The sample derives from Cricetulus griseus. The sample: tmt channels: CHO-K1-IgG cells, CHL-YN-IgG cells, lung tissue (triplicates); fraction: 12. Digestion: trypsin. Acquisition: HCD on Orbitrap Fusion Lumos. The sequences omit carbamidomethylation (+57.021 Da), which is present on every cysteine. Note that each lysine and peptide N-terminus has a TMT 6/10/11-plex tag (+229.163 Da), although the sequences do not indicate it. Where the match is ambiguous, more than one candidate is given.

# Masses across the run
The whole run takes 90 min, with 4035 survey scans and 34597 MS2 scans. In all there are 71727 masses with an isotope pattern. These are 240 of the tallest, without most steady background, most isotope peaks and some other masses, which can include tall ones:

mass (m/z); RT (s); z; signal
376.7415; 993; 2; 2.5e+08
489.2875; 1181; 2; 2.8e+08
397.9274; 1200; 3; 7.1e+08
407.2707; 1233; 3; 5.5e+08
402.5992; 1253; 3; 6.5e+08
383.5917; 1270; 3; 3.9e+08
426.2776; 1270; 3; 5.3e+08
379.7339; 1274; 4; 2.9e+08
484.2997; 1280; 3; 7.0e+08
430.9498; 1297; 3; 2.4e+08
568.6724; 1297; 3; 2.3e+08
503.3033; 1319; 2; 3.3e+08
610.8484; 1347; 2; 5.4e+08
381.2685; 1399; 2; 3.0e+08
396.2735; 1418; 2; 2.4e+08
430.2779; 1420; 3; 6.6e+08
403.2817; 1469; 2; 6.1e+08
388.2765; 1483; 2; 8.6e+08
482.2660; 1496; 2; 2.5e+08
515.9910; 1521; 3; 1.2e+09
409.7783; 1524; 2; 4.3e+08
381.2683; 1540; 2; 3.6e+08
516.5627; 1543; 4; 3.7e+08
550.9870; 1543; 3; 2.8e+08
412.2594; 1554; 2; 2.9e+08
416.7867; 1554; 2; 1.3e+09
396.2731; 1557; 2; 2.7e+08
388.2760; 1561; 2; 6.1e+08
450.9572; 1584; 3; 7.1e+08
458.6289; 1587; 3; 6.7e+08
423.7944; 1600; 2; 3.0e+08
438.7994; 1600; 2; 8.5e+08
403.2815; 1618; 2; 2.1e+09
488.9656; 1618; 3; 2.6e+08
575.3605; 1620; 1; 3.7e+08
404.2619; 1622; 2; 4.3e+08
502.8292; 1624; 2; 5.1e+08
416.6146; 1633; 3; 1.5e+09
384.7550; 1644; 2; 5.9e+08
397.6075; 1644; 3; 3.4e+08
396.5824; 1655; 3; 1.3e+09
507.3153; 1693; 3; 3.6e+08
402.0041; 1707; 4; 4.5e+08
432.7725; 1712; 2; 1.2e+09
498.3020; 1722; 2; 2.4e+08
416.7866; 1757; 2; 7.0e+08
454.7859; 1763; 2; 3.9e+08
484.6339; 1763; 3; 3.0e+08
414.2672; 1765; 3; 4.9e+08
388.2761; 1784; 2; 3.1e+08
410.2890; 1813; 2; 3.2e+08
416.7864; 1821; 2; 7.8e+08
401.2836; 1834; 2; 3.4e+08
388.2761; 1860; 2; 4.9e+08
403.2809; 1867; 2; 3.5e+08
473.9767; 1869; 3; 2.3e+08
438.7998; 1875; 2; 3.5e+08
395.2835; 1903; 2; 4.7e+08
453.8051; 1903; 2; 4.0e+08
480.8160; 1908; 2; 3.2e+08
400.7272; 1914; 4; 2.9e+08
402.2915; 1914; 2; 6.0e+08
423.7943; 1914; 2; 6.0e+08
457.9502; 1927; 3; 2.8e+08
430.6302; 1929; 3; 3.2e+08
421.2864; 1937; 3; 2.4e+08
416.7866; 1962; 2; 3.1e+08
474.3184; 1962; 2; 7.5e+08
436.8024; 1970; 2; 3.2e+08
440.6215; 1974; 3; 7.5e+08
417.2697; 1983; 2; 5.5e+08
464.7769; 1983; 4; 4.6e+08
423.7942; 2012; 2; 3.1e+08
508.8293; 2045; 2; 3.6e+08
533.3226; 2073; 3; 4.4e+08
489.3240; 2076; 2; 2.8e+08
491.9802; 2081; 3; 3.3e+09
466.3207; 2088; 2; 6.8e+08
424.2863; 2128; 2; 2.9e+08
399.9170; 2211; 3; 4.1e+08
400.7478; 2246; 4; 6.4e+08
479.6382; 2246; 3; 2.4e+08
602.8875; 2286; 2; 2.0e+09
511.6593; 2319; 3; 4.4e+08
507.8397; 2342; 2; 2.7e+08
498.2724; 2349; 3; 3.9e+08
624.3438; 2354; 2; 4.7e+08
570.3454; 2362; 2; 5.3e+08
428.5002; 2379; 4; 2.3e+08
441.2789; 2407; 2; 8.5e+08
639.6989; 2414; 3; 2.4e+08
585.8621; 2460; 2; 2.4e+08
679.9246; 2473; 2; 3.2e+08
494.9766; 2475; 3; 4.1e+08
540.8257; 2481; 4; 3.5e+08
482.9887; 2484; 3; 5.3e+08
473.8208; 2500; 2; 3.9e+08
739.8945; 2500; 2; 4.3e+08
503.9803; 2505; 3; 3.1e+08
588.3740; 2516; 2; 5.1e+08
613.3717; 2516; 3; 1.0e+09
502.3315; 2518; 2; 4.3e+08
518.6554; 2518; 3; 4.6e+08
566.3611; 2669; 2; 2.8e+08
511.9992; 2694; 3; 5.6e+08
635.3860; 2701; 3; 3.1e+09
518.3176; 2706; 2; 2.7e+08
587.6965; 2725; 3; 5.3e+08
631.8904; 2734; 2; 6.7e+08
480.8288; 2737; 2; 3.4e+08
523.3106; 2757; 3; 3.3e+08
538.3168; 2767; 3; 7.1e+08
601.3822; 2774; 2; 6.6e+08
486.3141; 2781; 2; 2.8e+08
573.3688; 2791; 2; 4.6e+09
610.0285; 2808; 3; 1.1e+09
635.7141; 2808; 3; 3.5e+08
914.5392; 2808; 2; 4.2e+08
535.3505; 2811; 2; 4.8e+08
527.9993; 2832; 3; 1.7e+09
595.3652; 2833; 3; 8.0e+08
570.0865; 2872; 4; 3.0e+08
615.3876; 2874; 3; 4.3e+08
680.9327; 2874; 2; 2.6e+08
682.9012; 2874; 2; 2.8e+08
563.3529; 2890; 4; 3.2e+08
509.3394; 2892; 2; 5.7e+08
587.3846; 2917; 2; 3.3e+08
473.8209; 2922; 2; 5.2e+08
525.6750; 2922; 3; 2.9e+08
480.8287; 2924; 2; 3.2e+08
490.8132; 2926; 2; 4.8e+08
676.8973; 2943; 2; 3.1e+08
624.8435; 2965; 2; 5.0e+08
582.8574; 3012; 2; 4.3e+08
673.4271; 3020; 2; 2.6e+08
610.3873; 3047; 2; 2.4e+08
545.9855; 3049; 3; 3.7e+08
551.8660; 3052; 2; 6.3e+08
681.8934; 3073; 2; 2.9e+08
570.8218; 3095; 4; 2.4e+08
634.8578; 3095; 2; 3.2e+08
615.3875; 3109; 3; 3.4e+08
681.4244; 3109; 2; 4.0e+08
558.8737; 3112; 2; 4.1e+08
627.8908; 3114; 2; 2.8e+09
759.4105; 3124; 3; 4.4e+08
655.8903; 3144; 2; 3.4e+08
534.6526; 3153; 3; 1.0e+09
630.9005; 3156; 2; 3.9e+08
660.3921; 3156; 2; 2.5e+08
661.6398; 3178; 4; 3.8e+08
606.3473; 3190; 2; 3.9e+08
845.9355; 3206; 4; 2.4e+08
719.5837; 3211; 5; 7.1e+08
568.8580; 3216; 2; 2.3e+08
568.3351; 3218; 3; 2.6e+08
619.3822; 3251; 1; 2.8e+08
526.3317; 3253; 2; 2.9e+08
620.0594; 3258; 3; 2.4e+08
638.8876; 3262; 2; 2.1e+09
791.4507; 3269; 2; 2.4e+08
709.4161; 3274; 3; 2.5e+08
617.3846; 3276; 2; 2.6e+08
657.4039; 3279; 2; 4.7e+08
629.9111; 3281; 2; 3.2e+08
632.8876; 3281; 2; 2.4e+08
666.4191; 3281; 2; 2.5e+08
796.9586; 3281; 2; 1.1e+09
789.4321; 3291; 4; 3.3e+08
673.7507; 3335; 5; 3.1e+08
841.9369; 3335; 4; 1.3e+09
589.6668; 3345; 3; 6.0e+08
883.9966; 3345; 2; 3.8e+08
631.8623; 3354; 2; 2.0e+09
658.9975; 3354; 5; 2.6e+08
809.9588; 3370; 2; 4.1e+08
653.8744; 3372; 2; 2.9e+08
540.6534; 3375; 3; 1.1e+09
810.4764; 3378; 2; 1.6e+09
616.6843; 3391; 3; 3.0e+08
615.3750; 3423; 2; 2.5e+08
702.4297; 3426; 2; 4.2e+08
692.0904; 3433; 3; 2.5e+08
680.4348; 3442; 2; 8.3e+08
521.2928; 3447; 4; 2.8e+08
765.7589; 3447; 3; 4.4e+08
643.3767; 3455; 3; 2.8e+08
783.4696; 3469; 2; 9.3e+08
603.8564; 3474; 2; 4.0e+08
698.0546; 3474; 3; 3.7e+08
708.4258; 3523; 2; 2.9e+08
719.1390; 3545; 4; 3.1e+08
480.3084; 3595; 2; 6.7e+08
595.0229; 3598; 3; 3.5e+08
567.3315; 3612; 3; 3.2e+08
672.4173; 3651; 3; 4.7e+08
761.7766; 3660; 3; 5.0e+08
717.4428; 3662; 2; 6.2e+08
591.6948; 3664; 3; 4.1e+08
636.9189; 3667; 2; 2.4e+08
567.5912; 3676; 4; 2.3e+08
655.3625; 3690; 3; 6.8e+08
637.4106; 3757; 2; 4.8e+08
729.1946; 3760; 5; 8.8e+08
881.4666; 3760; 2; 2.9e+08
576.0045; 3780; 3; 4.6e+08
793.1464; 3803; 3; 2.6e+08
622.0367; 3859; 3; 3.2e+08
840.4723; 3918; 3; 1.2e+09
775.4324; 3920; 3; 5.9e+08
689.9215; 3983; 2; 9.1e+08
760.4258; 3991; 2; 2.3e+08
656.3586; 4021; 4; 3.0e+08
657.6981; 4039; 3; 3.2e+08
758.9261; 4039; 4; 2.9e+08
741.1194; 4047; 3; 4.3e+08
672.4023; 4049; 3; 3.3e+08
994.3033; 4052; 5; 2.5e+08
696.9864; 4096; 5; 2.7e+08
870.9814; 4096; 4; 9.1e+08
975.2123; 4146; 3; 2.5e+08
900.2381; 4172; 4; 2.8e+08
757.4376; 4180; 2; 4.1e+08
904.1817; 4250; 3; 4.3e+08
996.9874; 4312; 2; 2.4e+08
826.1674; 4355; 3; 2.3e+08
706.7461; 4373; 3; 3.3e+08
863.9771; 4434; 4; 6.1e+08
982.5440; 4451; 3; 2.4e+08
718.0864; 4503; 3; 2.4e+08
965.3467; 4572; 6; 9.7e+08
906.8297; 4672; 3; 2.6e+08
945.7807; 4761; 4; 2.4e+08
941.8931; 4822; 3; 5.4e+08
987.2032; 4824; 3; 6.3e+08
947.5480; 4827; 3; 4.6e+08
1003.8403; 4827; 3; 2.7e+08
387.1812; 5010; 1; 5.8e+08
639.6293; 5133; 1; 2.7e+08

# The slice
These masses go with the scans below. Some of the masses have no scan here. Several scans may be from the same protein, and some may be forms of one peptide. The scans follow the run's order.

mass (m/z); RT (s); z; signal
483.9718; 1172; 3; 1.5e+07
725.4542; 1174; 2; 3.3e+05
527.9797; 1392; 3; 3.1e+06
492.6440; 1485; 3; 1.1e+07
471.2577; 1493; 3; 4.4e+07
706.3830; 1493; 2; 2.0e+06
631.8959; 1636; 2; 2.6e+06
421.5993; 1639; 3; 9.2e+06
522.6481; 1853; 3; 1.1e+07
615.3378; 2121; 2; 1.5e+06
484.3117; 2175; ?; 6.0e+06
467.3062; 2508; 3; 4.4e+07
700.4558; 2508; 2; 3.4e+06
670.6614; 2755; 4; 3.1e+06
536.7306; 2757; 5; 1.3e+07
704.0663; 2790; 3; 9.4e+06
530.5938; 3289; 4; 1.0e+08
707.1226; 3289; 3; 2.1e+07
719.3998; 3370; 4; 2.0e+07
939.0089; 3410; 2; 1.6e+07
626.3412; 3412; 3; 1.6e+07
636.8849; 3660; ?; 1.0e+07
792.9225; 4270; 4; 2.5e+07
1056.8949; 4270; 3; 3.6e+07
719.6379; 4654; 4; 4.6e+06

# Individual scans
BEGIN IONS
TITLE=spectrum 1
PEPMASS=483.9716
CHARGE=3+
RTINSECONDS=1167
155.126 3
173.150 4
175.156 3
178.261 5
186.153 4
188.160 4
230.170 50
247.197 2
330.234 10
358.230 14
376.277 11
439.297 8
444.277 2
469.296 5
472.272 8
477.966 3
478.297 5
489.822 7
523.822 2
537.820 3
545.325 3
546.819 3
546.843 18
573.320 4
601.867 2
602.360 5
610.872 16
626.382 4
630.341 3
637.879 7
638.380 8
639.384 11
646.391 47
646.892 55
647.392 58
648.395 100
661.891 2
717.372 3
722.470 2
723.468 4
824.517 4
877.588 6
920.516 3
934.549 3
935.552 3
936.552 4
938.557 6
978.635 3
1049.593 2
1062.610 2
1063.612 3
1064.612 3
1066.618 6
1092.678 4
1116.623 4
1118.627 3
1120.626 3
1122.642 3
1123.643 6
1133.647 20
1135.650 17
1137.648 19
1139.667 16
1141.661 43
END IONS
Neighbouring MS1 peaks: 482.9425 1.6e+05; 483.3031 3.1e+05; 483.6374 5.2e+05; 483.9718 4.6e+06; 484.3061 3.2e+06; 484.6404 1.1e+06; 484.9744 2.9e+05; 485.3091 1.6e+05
Likeliest peptide: QNTGSKK (99%)
Source protein: Heterogeneous nuclear ribonucleoprotein U (Hnrnpu, A0A8C2MNN1)
Fragment assignments: 230.170 is whole tag, 330.234 is a1, 358.230 is b1, 376.277 is y1, 439.297 is y4++, 444.277 is a2, 472.272 is b2, 477.966 is p-H2O+++, 478.297 is p-NH3+++, 489.822 is y5++, 537.820 is b6++, 545.325 is a3, 546.843 is y6++, 573.320 is b3, 630.341 is b4, 717.372 is b5, 877.588 is y4, 978.635 is y5, 1092.678 is y6

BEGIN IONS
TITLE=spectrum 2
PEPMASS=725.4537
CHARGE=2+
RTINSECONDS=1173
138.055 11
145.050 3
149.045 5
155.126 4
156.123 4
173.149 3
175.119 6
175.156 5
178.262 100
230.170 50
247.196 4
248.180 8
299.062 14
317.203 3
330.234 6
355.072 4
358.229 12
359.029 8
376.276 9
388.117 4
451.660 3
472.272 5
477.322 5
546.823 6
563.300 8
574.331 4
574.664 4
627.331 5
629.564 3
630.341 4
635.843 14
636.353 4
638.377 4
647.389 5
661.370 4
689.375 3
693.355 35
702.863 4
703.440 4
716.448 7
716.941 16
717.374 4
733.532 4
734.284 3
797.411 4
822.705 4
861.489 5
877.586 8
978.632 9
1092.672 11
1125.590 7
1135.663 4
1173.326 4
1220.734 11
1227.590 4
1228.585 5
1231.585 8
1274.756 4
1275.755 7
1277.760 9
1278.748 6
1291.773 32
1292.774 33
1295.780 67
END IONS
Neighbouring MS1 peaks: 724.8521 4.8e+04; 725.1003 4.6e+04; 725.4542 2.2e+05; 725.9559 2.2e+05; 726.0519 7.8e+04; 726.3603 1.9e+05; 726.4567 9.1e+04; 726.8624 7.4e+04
The same neutral mass as scan 1, at another charge and at about the same time. The peaks in common include scan 1's b1, b2, b4, b5, y1, y4, y5 and y6.
Likeliest peptide: QNTGSKK (90%)
Source protein: Heterogeneous nuclear ribonucleoprotein U (Hnrnpu, A0A8C2MNN1)
Fragment assignments: 230.170 is whole tag, 330.234 is a1, 358.229 is b1, 376.276 is y1, 472.272 is b2, 630.341 is b4, 689.375 is a5, 716.448 is p-H2O++, 716.941 is p-NH3++, 717.374 is b5, 733.532 is y2, 877.586 is y4, 978.632 is y5, 1092.672 is y6

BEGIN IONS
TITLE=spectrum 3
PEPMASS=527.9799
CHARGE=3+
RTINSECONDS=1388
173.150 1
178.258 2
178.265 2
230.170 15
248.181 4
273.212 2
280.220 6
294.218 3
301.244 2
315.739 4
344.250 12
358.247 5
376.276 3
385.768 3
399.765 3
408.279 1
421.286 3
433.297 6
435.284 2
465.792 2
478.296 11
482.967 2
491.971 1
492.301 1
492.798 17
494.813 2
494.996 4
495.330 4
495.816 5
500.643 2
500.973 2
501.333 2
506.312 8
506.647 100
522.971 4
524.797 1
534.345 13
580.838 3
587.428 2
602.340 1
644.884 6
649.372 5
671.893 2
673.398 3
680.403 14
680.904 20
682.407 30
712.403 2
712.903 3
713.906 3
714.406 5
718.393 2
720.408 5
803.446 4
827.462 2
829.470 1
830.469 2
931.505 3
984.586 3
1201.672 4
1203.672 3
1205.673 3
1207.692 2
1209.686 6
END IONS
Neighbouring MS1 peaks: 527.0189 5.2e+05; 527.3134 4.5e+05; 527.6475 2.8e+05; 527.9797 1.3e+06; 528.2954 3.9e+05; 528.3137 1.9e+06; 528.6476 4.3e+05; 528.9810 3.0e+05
Likeliest peptide: KQM(ox)ADTGK (90%)
Source protein: Heterogeneous nuclear ribonucleoprotein U (Hnrnpu, A0A8C2MNN1)
Fragment assignments: 230.170 is whole tag, 294.218 is b1++, 358.247 is b2++, 376.276 is y1, 433.297 is y2, 506.647 is p-CH4SO+++, 524.797 is b5++, 534.345 is y3, 587.428 is b1, 649.372 is y4, 720.408 is y5, 803.446 is y6-CH4SO, 931.505 is y7-CH4SO, 984.586 is b5-CH4SO

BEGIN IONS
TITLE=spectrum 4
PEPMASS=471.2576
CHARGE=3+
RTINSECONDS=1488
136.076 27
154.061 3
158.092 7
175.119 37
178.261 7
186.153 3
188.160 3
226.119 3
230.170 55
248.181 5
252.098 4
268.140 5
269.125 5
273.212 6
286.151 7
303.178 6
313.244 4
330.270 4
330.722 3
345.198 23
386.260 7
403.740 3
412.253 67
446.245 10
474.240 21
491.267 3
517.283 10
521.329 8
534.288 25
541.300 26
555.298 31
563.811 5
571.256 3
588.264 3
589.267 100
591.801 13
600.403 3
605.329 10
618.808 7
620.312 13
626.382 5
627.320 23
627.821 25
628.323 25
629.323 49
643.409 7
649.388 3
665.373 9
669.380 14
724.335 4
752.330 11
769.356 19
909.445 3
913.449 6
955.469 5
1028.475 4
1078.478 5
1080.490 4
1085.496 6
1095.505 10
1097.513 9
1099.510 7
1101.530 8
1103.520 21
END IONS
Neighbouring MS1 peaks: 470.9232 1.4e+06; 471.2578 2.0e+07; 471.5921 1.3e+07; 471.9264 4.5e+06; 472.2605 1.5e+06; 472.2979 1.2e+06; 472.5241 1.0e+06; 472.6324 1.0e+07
Likeliest peptide: DEDYKQR (99%)
Source protein: Heterogeneous nuclear ribonucleoprotein U (Hnrnpu, A0A8C2MNN1)
Fragment assignments: 136.076 is Y immonium, 158.092 is y1-NH3, 175.119 is y1, 230.170 is whole tag, 286.151 is y2-NH3, 303.178 is y2, 330.722 is y3++, 345.198 is b1, 403.740 is y4-NH3++, 412.253 is y4++, 446.245 is a2, 474.240 is b2, 521.329 is int YK, 534.288 is y6++, 555.298 is b5++, 571.256 is b3-H2O, 589.267 is b3, 643.409 is y3-NH3, 649.388 is int YKQ, 724.335 is a4, 752.330 is b4

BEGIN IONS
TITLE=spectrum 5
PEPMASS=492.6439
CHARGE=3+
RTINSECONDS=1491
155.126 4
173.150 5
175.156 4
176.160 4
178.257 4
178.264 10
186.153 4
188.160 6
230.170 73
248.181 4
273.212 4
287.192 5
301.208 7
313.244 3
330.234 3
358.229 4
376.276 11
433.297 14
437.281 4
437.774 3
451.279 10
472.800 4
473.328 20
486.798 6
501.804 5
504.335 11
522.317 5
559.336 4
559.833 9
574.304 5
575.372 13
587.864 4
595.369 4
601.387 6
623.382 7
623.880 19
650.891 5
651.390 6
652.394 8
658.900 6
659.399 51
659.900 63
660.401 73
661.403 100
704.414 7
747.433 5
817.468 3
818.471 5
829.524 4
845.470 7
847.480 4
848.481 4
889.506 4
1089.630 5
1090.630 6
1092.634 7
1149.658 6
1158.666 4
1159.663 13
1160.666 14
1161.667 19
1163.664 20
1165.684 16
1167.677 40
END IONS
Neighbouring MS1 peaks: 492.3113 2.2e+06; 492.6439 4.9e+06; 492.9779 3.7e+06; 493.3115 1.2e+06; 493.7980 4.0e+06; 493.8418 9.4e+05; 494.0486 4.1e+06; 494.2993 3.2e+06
Likeliest peptide: GAGKEAAGK (90%)
Source protein: Heterogeneous nuclear ribonucleoprotein U (Hnrnpu, A0A8C2MNN1)
Fragment assignments: 230.170 is whole tag, 287.192 is b1, 330.234 is a2, 358.229 is b2, 376.276 is y1, 433.297 is y2, 451.279 is b5++, 486.798 is b6++, 504.335 is y3, 522.317 is b7++, 575.372 is y4, 595.369 is y8++, 704.414 is y5

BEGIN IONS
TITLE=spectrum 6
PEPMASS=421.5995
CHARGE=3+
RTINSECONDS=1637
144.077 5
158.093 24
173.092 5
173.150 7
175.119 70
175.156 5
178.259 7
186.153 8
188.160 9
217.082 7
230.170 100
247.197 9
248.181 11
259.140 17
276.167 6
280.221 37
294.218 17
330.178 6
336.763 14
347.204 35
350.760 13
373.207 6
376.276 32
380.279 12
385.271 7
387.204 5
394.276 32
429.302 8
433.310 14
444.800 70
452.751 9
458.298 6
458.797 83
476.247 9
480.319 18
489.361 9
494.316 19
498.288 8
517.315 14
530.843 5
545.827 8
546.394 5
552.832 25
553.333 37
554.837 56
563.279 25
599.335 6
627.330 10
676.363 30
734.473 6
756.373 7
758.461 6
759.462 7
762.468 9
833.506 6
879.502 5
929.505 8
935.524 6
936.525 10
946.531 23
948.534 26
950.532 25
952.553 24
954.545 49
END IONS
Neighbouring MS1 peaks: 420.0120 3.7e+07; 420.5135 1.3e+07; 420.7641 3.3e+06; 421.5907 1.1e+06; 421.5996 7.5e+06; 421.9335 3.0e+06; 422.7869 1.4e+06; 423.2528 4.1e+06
Likeliest peptide: KLSEATR (99%)
Source protein: COP9 signalosome complex subunit 1 (Gps1, A0A9J7JXS8)
Fragment assignments: 158.093 is y1-NH3, 175.119 is y1, 230.170 is whole tag, 259.140 is y2-NH3, 276.167 is y2, 294.218 is b1++, 330.178 is y3-NH3, 347.204 is y3, 350.760 is b2++, 385.271 is b3-H2O++, 394.276 is b3++, 458.797 is b4++, 476.247 is y4, 494.316 is b5++, 563.279 is y5, 676.363 is y6

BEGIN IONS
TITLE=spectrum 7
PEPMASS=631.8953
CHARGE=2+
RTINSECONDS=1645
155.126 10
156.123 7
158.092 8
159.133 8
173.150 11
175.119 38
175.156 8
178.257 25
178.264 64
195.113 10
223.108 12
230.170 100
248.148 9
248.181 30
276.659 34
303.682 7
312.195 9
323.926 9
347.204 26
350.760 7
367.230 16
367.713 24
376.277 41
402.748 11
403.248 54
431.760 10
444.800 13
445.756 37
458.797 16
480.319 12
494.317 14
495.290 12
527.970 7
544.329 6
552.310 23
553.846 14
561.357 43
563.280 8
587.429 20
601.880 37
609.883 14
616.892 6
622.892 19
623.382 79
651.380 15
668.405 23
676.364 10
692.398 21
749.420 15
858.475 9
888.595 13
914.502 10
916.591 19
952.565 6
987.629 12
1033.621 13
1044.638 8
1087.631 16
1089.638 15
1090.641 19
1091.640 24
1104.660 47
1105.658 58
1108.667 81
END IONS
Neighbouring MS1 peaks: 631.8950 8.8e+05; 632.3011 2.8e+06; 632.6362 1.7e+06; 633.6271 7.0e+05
Same neutral mass as scan 6, at another charge and at about the same time. The peaks in common include scan 6's b4++, b5++, y1, y3, y5 and y6.
Likeliest peptide: KLSEATR (95%)
Source protein: COP9 signalosome complex subunit 1 (Gps1, A0A9J7JXS8)
Fragment assignments: 158.092 is y1-NH3, 175.119 is y1, 230.170 is whole tag, 347.204 is y3, 458.797 is b4++, 494.317 is b5++, 563.280 is y5, 587.429 is b1, 622.892 is p-H2O++, 623.382 is p-NH3++, 676.364 is y6, 888.595 is a4, 916.591 is b4, 987.629 is b5

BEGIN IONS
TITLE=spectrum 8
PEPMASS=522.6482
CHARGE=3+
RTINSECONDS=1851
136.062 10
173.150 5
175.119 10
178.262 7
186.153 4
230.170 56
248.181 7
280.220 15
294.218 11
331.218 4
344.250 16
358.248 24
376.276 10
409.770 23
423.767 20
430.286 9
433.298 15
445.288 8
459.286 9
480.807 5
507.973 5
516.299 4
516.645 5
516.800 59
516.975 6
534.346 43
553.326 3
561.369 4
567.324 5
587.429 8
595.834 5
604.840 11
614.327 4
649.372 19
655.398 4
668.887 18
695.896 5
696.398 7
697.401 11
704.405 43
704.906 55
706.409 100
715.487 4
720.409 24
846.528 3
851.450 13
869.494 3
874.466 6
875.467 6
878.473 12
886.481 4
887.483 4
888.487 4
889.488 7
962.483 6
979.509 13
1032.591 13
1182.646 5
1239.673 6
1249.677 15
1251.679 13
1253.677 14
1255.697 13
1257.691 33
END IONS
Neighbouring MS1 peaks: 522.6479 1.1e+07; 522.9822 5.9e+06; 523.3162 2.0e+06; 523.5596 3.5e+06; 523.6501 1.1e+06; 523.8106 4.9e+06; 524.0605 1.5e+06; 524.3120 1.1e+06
Relative to scan 3, this peptide measures about 16.00 Da lighter. The peaks in common include that scan's b1, b1++, b2++, y1, y2, y3, y4 and y5. Shifted by that mass, divided by the ion's charge: scan 3's b5++ to 516.800.
Likeliest peptide: KQMADTGK (99%)
Source protein: Heterogeneous nuclear ribonucleoprotein U (Hnrnpu, A0A8C2MNN1)
Fragment assignments: 230.170 is whole tag, 294.218 is b1++, 358.248 is b2++, 376.276 is y1, 423.767 is b3++, 433.298 is y2, 459.286 is b4++, 516.645 is p-H2O+++, 516.800 is b5++, 516.975 is p-NH3+++, 534.346 is y3, 567.324 is b6++, 587.429 is b1, 595.834 is b7++, 649.372 is y4, 715.487 is b2, 720.409 is y5, 846.528 is b3, 851.450 is y6, 962.483 is y7-NH3, 979.509 is y7, 1032.591 is b5

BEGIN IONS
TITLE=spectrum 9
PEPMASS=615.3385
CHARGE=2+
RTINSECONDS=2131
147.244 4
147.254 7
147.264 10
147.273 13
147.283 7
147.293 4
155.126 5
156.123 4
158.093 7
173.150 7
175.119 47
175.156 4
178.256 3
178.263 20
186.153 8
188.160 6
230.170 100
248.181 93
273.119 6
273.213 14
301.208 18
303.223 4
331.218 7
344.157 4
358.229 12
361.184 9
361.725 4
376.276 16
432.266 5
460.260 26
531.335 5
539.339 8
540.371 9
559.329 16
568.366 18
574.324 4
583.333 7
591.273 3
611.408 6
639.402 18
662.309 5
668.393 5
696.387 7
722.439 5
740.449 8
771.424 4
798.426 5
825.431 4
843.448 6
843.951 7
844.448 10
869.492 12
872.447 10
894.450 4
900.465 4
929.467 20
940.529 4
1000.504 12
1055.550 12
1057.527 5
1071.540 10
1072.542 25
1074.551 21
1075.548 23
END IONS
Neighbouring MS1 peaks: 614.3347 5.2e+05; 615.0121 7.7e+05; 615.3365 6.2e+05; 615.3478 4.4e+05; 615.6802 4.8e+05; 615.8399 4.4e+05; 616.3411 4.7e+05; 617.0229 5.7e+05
Likeliest peptide: AGPLATEADR (99%)
Source protein: Pleckstrin homology domain containing, family A member 5 (A0A8C2QIN5)
Fragment assignments: 158.093 is y1-NH3, 175.119 is y1, 230.170 is whole tag, 273.119 is y2-NH3, 273.213 is a1, 301.208 is b1, 344.157 is y3-NH3, 358.229 is b2, 361.184 is y3, 540.371 is a4, 568.366 is b4, 591.273 is y5, 611.408 is a5, 639.402 is b5, 662.309 is y6, 722.439 is b6-H2O, 740.449 is b6, 869.492 is b7, 872.447 is y8, 929.467 is y9, 940.529 is b8, 1055.550 is b9

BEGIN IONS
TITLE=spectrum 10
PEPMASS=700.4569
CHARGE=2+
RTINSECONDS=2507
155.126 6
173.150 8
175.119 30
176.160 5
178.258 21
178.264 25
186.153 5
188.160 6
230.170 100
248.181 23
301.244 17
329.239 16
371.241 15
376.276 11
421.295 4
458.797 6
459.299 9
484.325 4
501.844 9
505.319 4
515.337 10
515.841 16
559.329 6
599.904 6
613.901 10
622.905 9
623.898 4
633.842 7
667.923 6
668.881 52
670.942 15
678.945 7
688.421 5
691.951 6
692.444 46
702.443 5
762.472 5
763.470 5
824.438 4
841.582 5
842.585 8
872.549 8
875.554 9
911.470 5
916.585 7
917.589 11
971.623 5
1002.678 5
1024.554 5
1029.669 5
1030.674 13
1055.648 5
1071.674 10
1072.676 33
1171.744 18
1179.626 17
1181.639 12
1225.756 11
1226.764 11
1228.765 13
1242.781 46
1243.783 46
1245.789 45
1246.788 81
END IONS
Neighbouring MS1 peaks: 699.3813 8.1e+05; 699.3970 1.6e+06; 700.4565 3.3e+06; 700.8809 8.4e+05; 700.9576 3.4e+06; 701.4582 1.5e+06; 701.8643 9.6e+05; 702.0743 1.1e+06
Likeliest peptide: VTEKIPVR (90%)
Source protein: Heterogeneous nuclear ribonucleoprotein U (Hnrnpu, A0A8C2MNN1)
Fragment assignments: 175.119 is y1, 230.170 is whole tag, 301.244 is a1, 329.239 is b1, 371.241 is y3, 421.295 is y5++, 458.797 is b4++, 484.325 is y4, 515.337 is b5++, 559.329 is b3, 841.582 is y5, 916.585 is b4, 1029.669 is b5, 1071.674 is y7

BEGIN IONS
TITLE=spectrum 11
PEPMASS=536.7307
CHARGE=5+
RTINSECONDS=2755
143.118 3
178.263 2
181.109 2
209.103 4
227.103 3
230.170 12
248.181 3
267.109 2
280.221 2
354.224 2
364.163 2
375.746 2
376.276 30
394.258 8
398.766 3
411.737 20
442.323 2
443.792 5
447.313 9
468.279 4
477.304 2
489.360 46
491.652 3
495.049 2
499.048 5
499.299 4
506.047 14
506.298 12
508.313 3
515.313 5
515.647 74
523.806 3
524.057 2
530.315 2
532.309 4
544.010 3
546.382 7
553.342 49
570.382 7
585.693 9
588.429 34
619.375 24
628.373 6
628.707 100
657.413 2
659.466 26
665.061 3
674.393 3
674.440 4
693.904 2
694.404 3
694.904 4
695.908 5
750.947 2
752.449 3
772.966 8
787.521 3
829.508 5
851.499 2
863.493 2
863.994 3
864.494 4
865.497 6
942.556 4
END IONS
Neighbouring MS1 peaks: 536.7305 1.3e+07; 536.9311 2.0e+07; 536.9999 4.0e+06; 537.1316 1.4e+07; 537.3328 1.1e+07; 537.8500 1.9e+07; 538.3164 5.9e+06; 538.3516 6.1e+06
Likeliest peptide: KAEVEGKDLPEHAVLK (99%)
Source protein: Heterogeneous nuclear ribonucleoprotein U (Hnrnpu, A0A8C2MNN1)
Fragment assignments: 181.109 is int HA-CO, 209.103 is int HA, 227.103 is int PE, 230.170 is whole tag, 267.109 is int EH, 364.163 is int PEH, 376.276 is y1, 394.258 is b3++, 398.766 is y5++, 443.792 is b4++, 477.304 is b7+++, 489.360 is y2, 508.313 is b5++, 515.647 is b8+++, 530.315 is int GKD, 553.342 is b9+++, 585.693 is b10+++, 588.429 is y3, 628.707 is b11+++, 659.466 is y4, 674.393 is b12+++, 772.966 is b8++, 829.508 is b9++, 942.556 is b11++

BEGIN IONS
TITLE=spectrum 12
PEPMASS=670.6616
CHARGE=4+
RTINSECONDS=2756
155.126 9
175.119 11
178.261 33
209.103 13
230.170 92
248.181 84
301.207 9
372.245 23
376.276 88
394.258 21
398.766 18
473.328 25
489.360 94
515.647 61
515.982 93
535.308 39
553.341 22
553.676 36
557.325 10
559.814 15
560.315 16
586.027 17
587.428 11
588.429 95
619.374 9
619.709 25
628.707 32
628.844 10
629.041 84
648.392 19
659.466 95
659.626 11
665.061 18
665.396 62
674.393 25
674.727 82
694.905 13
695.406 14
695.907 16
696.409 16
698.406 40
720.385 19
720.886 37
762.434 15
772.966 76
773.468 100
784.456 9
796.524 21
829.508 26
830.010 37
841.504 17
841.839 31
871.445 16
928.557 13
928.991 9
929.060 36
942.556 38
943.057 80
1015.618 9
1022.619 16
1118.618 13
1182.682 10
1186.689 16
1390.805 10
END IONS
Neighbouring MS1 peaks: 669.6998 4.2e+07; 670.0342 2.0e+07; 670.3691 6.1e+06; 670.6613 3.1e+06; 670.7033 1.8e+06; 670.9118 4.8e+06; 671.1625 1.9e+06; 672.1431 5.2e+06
The same neutral mass as scan 11, in a different charge state and at about the same time. The peaks in common include scan 11's b11++, b11+++, b12+++, y1, y2, y3, y4 and y5++.
Likeliest peptide: KAEVEGKDLPEHAVLK (99%)
Source protein: Heterogeneous nuclear ribonucleoprotein U (Hnrnpu, A0A8C2MNN1)
Fragment assignments: 209.103 is int HA, 230.170 is whole tag, 376.276 is y1, 394.258 is b3++, 398.766 is y5++, 489.360 is y2, 515.647 is b8+++, 515.982 is b8+++ iso1, 553.341 is b9+++, 553.676 is b9+++ iso1, 587.428 is b1, 588.429 is y3, 628.707 is b11+++, 659.466 is y4, 674.393 is b12+++, 674.727 is y14+++, 698.406 is y15+++, 772.966 is b8++, 773.468 is b8++ iso1, 796.524 is y5, 829.508 is b9++, 830.010 is b9++ iso1, 942.556 is b11++, 943.057 is b11++ iso1, 1015.618 is b5, 1022.619 is y7

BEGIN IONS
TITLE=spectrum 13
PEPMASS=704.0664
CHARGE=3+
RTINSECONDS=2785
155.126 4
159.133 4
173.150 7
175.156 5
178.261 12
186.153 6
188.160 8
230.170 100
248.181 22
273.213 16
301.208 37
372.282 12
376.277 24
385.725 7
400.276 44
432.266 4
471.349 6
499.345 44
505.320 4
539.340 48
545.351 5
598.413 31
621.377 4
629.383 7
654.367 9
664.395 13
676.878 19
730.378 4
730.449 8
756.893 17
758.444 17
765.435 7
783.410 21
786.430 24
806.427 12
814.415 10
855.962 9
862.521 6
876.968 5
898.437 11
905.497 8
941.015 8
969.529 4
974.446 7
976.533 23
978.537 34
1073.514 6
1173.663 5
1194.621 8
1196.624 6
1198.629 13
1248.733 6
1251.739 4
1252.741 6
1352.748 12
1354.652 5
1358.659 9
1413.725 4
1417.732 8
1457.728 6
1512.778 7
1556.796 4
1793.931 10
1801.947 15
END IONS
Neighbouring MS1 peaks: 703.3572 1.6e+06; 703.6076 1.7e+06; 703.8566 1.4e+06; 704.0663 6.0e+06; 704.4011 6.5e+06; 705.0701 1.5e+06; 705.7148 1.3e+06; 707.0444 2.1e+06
Likeliest peptide: AVVVCPKDEDYK (99%)
Source protein: Heterogeneous nuclear ribonucleoprotein U (Hnrnpu, A0A8C2MNN1)
Fragment assignments: 230.170 is whole tag, 273.213 is a1, 301.208 is b1, 372.282 is a2, 376.277 is y1, 400.276 is b2, 471.349 is a3, 499.345 is b3, 539.340 is y2, 598.413 is b4, 654.367 is y3, 664.395 is b8++, 676.878 is y7++, 730.378 is int CPKD, 730.449 is a5, 756.893 is y8++, 758.444 is b5, 783.410 is y4, 786.430 is b10++, 806.427 is y9++, 814.415 is int PKDED, 855.962 is y10++, 898.437 is y5, 905.497 is y11++, 1352.748 is y7, 1512.778 is y8

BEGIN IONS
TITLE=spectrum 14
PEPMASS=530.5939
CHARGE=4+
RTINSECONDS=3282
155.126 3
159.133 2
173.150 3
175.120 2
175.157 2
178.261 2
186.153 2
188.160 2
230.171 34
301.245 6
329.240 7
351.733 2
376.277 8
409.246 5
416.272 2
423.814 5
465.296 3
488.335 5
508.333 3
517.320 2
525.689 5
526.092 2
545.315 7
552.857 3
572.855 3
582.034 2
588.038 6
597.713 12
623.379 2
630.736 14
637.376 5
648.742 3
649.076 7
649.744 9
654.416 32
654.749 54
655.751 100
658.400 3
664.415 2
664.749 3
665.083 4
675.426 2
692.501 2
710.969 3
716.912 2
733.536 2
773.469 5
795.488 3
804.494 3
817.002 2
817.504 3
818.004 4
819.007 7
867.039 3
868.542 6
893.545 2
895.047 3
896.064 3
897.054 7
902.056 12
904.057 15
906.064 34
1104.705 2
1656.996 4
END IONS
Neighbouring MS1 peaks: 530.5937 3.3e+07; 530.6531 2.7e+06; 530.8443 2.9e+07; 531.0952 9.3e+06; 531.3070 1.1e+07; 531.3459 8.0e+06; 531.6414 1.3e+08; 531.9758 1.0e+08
Likeliest peptide: VSELKEELKK (99%)
Source protein: Heterogeneous nuclear ribonucleoprotein U (Hnrnpu, A0A8C2MNN1)
Fragment assignments: 230.171 is whole tag, 301.245 is a1, 329.240 is b1, 376.277 is y1, 416.272 is b2, 423.814 is y3++, 488.335 is y4++, 508.333 is b5++, 517.320 is a3, 525.689 is y7+++, 526.092 is p-H2O++++, 545.315 is b3, 552.857 is y5++, 572.855 is b6++, 582.034 is b9+++, 597.713 is y9+++, 637.376 is b7++, 658.400 is b4, 733.536 is y2, 896.064 is y9++, 1104.705 is y5

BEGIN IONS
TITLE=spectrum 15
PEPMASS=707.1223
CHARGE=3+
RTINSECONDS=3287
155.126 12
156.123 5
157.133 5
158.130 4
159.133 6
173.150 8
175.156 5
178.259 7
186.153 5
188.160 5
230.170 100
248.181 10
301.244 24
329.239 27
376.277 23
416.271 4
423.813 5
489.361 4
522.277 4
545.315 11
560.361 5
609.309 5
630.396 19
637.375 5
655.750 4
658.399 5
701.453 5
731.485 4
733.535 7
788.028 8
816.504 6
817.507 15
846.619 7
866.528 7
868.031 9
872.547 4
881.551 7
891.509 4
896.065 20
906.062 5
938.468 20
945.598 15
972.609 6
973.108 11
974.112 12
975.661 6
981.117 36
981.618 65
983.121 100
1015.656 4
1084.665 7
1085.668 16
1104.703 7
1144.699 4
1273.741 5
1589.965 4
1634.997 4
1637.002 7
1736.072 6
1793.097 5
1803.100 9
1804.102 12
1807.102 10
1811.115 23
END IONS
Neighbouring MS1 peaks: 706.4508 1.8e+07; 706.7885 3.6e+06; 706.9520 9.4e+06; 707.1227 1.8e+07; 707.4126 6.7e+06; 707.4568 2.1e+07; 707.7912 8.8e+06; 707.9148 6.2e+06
The same neutral mass as scan 14, in a different charge state and at about the same time. Recurring here: scan 14's b3, b4, b7++, y1, y2, y3++, y5 and y9++.
Likeliest peptide: VSELKEELKK (99%)
Source protein: Heterogeneous nuclear ribonucleoprotein U (Hnrnpu, A0A8C2MNN1)
Fragment assignments: 230.170 is whole tag, 301.244 is a1, 329.239 is b1, 376.277 is y1, 416.271 is b2, 423.813 is y3++, 545.315 is b3, 637.375 is b7++, 658.399 is b4, 701.453 is p-NH3+++, 731.485 is y6++, 733.535 is y2, 788.028 is y7++, 846.619 is y3, 872.547 is b9++, 896.065 is y9++, 975.661 is y4, 1015.656 is b5, 1104.703 is y5, 1144.699 is b6, 1273.741 is b7

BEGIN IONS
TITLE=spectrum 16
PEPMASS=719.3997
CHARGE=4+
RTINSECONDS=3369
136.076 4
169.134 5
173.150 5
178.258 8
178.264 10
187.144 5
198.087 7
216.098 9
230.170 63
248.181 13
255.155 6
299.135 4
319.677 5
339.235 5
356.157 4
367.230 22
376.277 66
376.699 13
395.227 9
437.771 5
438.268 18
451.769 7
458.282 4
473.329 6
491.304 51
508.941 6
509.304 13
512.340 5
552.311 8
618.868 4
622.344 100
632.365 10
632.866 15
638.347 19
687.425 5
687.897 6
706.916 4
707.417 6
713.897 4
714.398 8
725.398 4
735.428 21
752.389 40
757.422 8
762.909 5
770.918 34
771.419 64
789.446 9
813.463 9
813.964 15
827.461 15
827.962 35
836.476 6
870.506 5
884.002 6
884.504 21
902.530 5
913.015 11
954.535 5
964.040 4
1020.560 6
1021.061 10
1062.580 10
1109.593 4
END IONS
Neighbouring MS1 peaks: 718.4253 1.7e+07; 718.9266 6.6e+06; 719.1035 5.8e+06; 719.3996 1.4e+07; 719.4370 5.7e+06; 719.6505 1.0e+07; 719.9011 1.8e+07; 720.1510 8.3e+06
Likeliest peptide: HAAENPGKYNILGTNTIMDK (99%)
Source protein: Heterogeneous nuclear ribonucleoprotein U (Hnrnpu, A0A8C2MNN1)
Fragment assignments: 136.076 is Y immonium, 198.087 is int TN-H2O, 216.098 is int TN, 230.170 is whole tag, 255.155 is b3++, 319.677 is b4++, 339.235 is a1, 367.230 is b1, 376.277 is y1, 376.699 is b5++, 438.268 is b2, 491.304 is y2, 509.304 is b3, 512.340 is int PGK, 622.344 is y3, 632.365 is b8++, 632.866 is b8++ iso1, 638.347 is b4, 713.897 is b9++, 735.428 is y4, 752.389 is b5, 770.918 is b10++, 789.446 is int PGKYN, 827.461 is b11++, 836.476 is y5, 884.002 is b12++, 902.530 is int PGKYNI

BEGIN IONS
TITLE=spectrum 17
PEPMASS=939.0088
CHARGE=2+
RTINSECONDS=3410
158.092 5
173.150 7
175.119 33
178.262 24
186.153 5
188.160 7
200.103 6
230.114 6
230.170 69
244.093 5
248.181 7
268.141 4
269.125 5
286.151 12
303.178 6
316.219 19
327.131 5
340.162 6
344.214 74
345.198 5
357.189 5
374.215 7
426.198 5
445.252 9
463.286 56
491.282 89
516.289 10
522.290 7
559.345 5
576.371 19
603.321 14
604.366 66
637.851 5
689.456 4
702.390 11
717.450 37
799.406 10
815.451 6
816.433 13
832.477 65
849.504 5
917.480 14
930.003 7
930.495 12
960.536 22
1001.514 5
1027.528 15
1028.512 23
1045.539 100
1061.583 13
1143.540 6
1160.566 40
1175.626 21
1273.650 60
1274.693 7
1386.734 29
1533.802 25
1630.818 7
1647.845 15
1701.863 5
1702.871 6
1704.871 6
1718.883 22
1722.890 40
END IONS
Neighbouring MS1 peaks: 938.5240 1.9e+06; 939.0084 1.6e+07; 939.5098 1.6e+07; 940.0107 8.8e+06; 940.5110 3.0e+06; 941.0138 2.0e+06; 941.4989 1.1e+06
Likeliest peptide: NFILDQTNVSAAAQR (99%)
Source protein: Heterogeneous nuclear ribonucleoprotein U (Hnrnpu, A0A8C2MNN1)
Fragment assignments: 158.092 is y1-NH3, 175.119 is y1, 200.103 is int AQ, 230.114 is int QT, 230.170 is whole tag, 244.093 is int DQ, 286.151 is y2-NH3, 303.178 is y2, 316.219 is a1, 344.214 is b1, 357.189 is y3-NH3, 374.215 is y3, 445.252 is y4, 463.286 is a2, 491.282 is b2, 516.289 is y5, 576.371 is a3, 603.321 is y6, 604.366 is b3, 689.456 is a4, 702.390 is y7, 717.450 is b4, 799.406 is y8-NH3, 815.451 is b5-NH3, 816.433 is y8, 832.477 is b5, 917.480 is y9, 930.003 is p-H2O++, 930.495 is p-NH3++, 960.536 is b6, 1027.528 is y10-H2O, 1028.512 is y10-NH3, 1045.539 is y10, 1061.583 is b7, 1143.540 is y11-NH3, 1160.566 is y11, 1175.626 is b8, 1273.650 is y12, 1274.693 is b9, 1386.734 is y13, 1533.802 is y14

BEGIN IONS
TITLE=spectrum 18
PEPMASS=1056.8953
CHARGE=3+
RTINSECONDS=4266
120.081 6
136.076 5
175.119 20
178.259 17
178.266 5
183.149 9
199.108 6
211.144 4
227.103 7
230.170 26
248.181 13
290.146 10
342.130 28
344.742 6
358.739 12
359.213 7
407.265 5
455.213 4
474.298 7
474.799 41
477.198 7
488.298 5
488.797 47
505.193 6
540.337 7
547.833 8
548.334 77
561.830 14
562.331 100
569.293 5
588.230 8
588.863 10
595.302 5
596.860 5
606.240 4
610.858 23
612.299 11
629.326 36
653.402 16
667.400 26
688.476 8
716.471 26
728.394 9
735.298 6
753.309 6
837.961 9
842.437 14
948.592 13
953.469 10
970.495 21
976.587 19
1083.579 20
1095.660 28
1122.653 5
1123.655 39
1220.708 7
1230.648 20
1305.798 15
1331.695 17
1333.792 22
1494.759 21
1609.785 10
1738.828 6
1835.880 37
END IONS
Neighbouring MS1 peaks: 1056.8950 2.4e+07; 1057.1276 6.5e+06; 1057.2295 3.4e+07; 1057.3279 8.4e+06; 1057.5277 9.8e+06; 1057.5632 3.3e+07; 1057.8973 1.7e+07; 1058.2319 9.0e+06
Likeliest peptide: EKPYFPIPEDYTFIQNVPLEDR (99%)
Source protein: Heterogeneous nuclear ribonucleoprotein U (Hnrnpu, A0A8C2MNN1)
Fragment assignments: 120.081 is F immonium, 136.076 is Y immonium, 175.119 is y1, 183.149 is int PI-CO, 199.108 is int PE-CO, 211.144 is int PI, 227.103 is int PE, 230.170 is whole tag, 290.146 is y2, 342.130 is int PED, 358.739 is b2++, 359.213 is b1, 407.265 is b3++, 455.213 is int IPED, 488.797 is b4++, 505.193 is int PEDY, 562.331 is b5++, 606.240 is int PEDYT, 610.858 is b6++, 612.299 is y5-NH3, 629.326 is y5, 667.400 is b7++, 688.476 is a2, 716.471 is b2, 728.394 is y6, 753.309 is int PEDYTF, 837.961 is b10++, 842.437 is y7, 948.592 is a4, 953.469 is y8-NH3, 970.495 is y8, 976.587 is b4, 1083.579 is y9, 1095.660 is a5, 1123.655 is b5, 1220.708 is b6, 1230.648 is y10, 1305.798 is a7, 1331.695 is y11, 1333.792 is b7, 1494.759 is y12, 1609.785 is y13, 1738.828 is y14, 1835.880 is y15

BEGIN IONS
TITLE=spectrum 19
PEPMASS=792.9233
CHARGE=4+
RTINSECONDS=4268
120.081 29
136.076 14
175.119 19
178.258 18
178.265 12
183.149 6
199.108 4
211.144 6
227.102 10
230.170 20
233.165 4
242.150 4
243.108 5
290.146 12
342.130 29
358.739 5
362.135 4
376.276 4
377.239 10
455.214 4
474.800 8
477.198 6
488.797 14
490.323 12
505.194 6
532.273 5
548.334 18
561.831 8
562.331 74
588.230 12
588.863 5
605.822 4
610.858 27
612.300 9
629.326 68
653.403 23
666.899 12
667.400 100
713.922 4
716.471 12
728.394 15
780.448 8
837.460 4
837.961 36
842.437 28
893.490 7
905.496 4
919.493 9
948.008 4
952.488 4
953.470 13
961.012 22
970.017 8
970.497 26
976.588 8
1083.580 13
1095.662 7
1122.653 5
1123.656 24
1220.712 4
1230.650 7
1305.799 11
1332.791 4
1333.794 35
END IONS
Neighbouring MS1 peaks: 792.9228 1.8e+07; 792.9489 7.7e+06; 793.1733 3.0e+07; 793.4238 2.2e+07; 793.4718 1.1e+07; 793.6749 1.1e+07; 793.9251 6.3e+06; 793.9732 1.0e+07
The same neutral mass as scan 18, at another charge and at about the same time. Shared peaks include scan 18's y1, y2, y5, y6, y7, y8, y9 and y10.
Likeliest peptide: EKPYFPIPEDYTFIQNVPLEDR (98%)
Source protein: Heterogeneous nuclear ribonucleoprotein U (Hnrnpu, A0A8C2MNN1)
Fragment assignments: 120.081 is F immonium, 136.076 is Y immonium, 175.119 is y1, 183.149 is int PI-CO, 199.108 is int PE-CO, 211.144 is int PI, 227.102 is int PE, 230.170 is whole tag, 242.150 is int IQ, 243.108 is int QN, 290.146 is y2, 342.130 is int PED, 358.739 is b2++, 455.214 is int IPED, 488.797 is b4++, 505.194 is int PEDY, 532.273 is y4, 562.331 is b5++, 610.858 is b6++, 612.300 is y5-NH3, 629.326 is y5, 667.400 is b7++, 716.471 is b2, 728.394 is y6, 780.448 is b9++, 837.961 is b10++, 842.437 is y7, 919.493 is b11++, 952.488 is y8-H2O, 953.470 is y8-NH3, 961.012 is b12-H2O++, 970.017 is b12++, 970.497 is y8, 976.588 is b4, 1083.580 is y9, 1095.662 is a5, 1123.656 is b5, 1220.712 is b6, 1230.650 is y10, 1305.799 is a7, 1333.794 is b7

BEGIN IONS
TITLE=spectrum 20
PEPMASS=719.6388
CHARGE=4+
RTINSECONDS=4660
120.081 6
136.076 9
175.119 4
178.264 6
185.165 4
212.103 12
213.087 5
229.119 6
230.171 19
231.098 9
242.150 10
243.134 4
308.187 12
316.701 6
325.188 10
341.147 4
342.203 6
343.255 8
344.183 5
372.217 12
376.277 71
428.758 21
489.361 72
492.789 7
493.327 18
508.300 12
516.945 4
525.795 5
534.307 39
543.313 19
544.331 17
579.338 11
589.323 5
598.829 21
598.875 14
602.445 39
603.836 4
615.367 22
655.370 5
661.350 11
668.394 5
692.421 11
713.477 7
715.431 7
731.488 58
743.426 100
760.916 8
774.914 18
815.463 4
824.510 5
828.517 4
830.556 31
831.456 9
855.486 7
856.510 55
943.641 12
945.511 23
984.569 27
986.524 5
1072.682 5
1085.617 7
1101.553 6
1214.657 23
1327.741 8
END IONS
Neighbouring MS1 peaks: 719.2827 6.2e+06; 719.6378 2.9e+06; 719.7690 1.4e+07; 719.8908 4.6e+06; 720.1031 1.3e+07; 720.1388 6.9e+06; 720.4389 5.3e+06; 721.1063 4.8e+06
Likeliest peptide: MLDEMKDNLLLDMYLAPHVR (99%)
Source protein: COP9 signalosome complex subunit 1 (Gps1, A0A9J7JXS8)
Fragment assignments: 136.076 is Y immonium, 175.119 is y1, 230.171 is whole tag, 508.300 is y4, 579.338 is y5, 589.323 is b3, 603.836 is b6++, 661.350 is b7++, 692.421 is y6, 774.914 is b9++, 831.456 is b10++, 855.486 is y7, 945.511 is b12++, 986.524 is y8, 1101.553 is y9
Apparently also in the isolation window: ISNAQLQTELVEILK (3+), giving 376.277 is y1, 489.361 is y2, 544.331 is b3, 602.445 is y3, 615.367 is b4, 731.488 is y4, 743.426 is b5, 830.556 is y5, 856.510 is b6, 943.641 is y6, 984.569 is b7, 1072.682 is y7, 1085.617 is b8, 1214.657 is b9, 1327.741 is b10

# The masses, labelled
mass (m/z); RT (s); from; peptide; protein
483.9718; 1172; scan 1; QNTGSKK; Hnrnpu
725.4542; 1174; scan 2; QNTGSKK; Hnrnpu
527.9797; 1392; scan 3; KQM(ox)ADTGK; Hnrnpu
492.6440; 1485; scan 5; GAGKEAAGK; Hnrnpu
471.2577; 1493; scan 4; DEDYKQR; Hnrnpu
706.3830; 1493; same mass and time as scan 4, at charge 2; DEDYKQR; Hnrnpu
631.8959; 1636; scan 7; KLSEATR; Gps1
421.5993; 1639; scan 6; KLSEATR; Gps1
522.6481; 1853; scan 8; KQMADTGK; Hnrnpu
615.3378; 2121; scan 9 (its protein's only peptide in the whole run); AGPLATEADR; Pleckstrin homology domain containing, family A member 5 (A0A8C2QIN5) (rests on one peptide)
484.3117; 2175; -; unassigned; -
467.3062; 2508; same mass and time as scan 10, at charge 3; VTEKIPVR; Hnrnpu
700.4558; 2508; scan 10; VTEKIPVR; Hnrnpu
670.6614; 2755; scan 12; KAEVEGKDLPEHAVLK; Hnrnpu
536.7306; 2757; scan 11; KAEVEGKDLPEHAVLK; Hnrnpu
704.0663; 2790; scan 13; AVVVCPKDEDYK; Hnrnpu
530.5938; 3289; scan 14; VSELKEELKK; Hnrnpu
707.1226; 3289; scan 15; VSELKEELKK; Hnrnpu
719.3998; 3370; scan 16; HAAENPGKYNILGTNTIMDK; Hnrnpu
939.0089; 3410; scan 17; NFILDQTNVSAAAQR; Hnrnpu
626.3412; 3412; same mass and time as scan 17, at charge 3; NFILDQTNVSAAAQR; Hnrnpu
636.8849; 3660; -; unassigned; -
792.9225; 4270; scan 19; EKPYFPIPEDYTFIQNVPLEDR; Hnrnpu
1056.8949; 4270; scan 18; EKPYFPIPEDYTFIQNVPLEDR; Hnrnpu
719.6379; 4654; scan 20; MLDEMKDNLLLDMYLAPHVR; Gps1

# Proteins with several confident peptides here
- Scans 1, 2, 3, 4, 5, 8, 10, 11, 12, 13, 14, 15, 16, 17, 18 and 19: 11 peptides of Heterogeneous nuclear ribonucleoprotein U (Hnrnpu, A0A8C2MNN1). These scans cover residues 13-22, 171-179, 314-321, 437-458, 491-510, 518-525, 550-564, 577-590, 594-609 and 657-663 of its 798 residues.
- Scans 6, 7 and 20: 2 peptides of COP9 signalosome complex subunit 1 (Gps1, A0A9J7JXS8). These scans cover residues 136-142 and 383-402 of its 530 residues.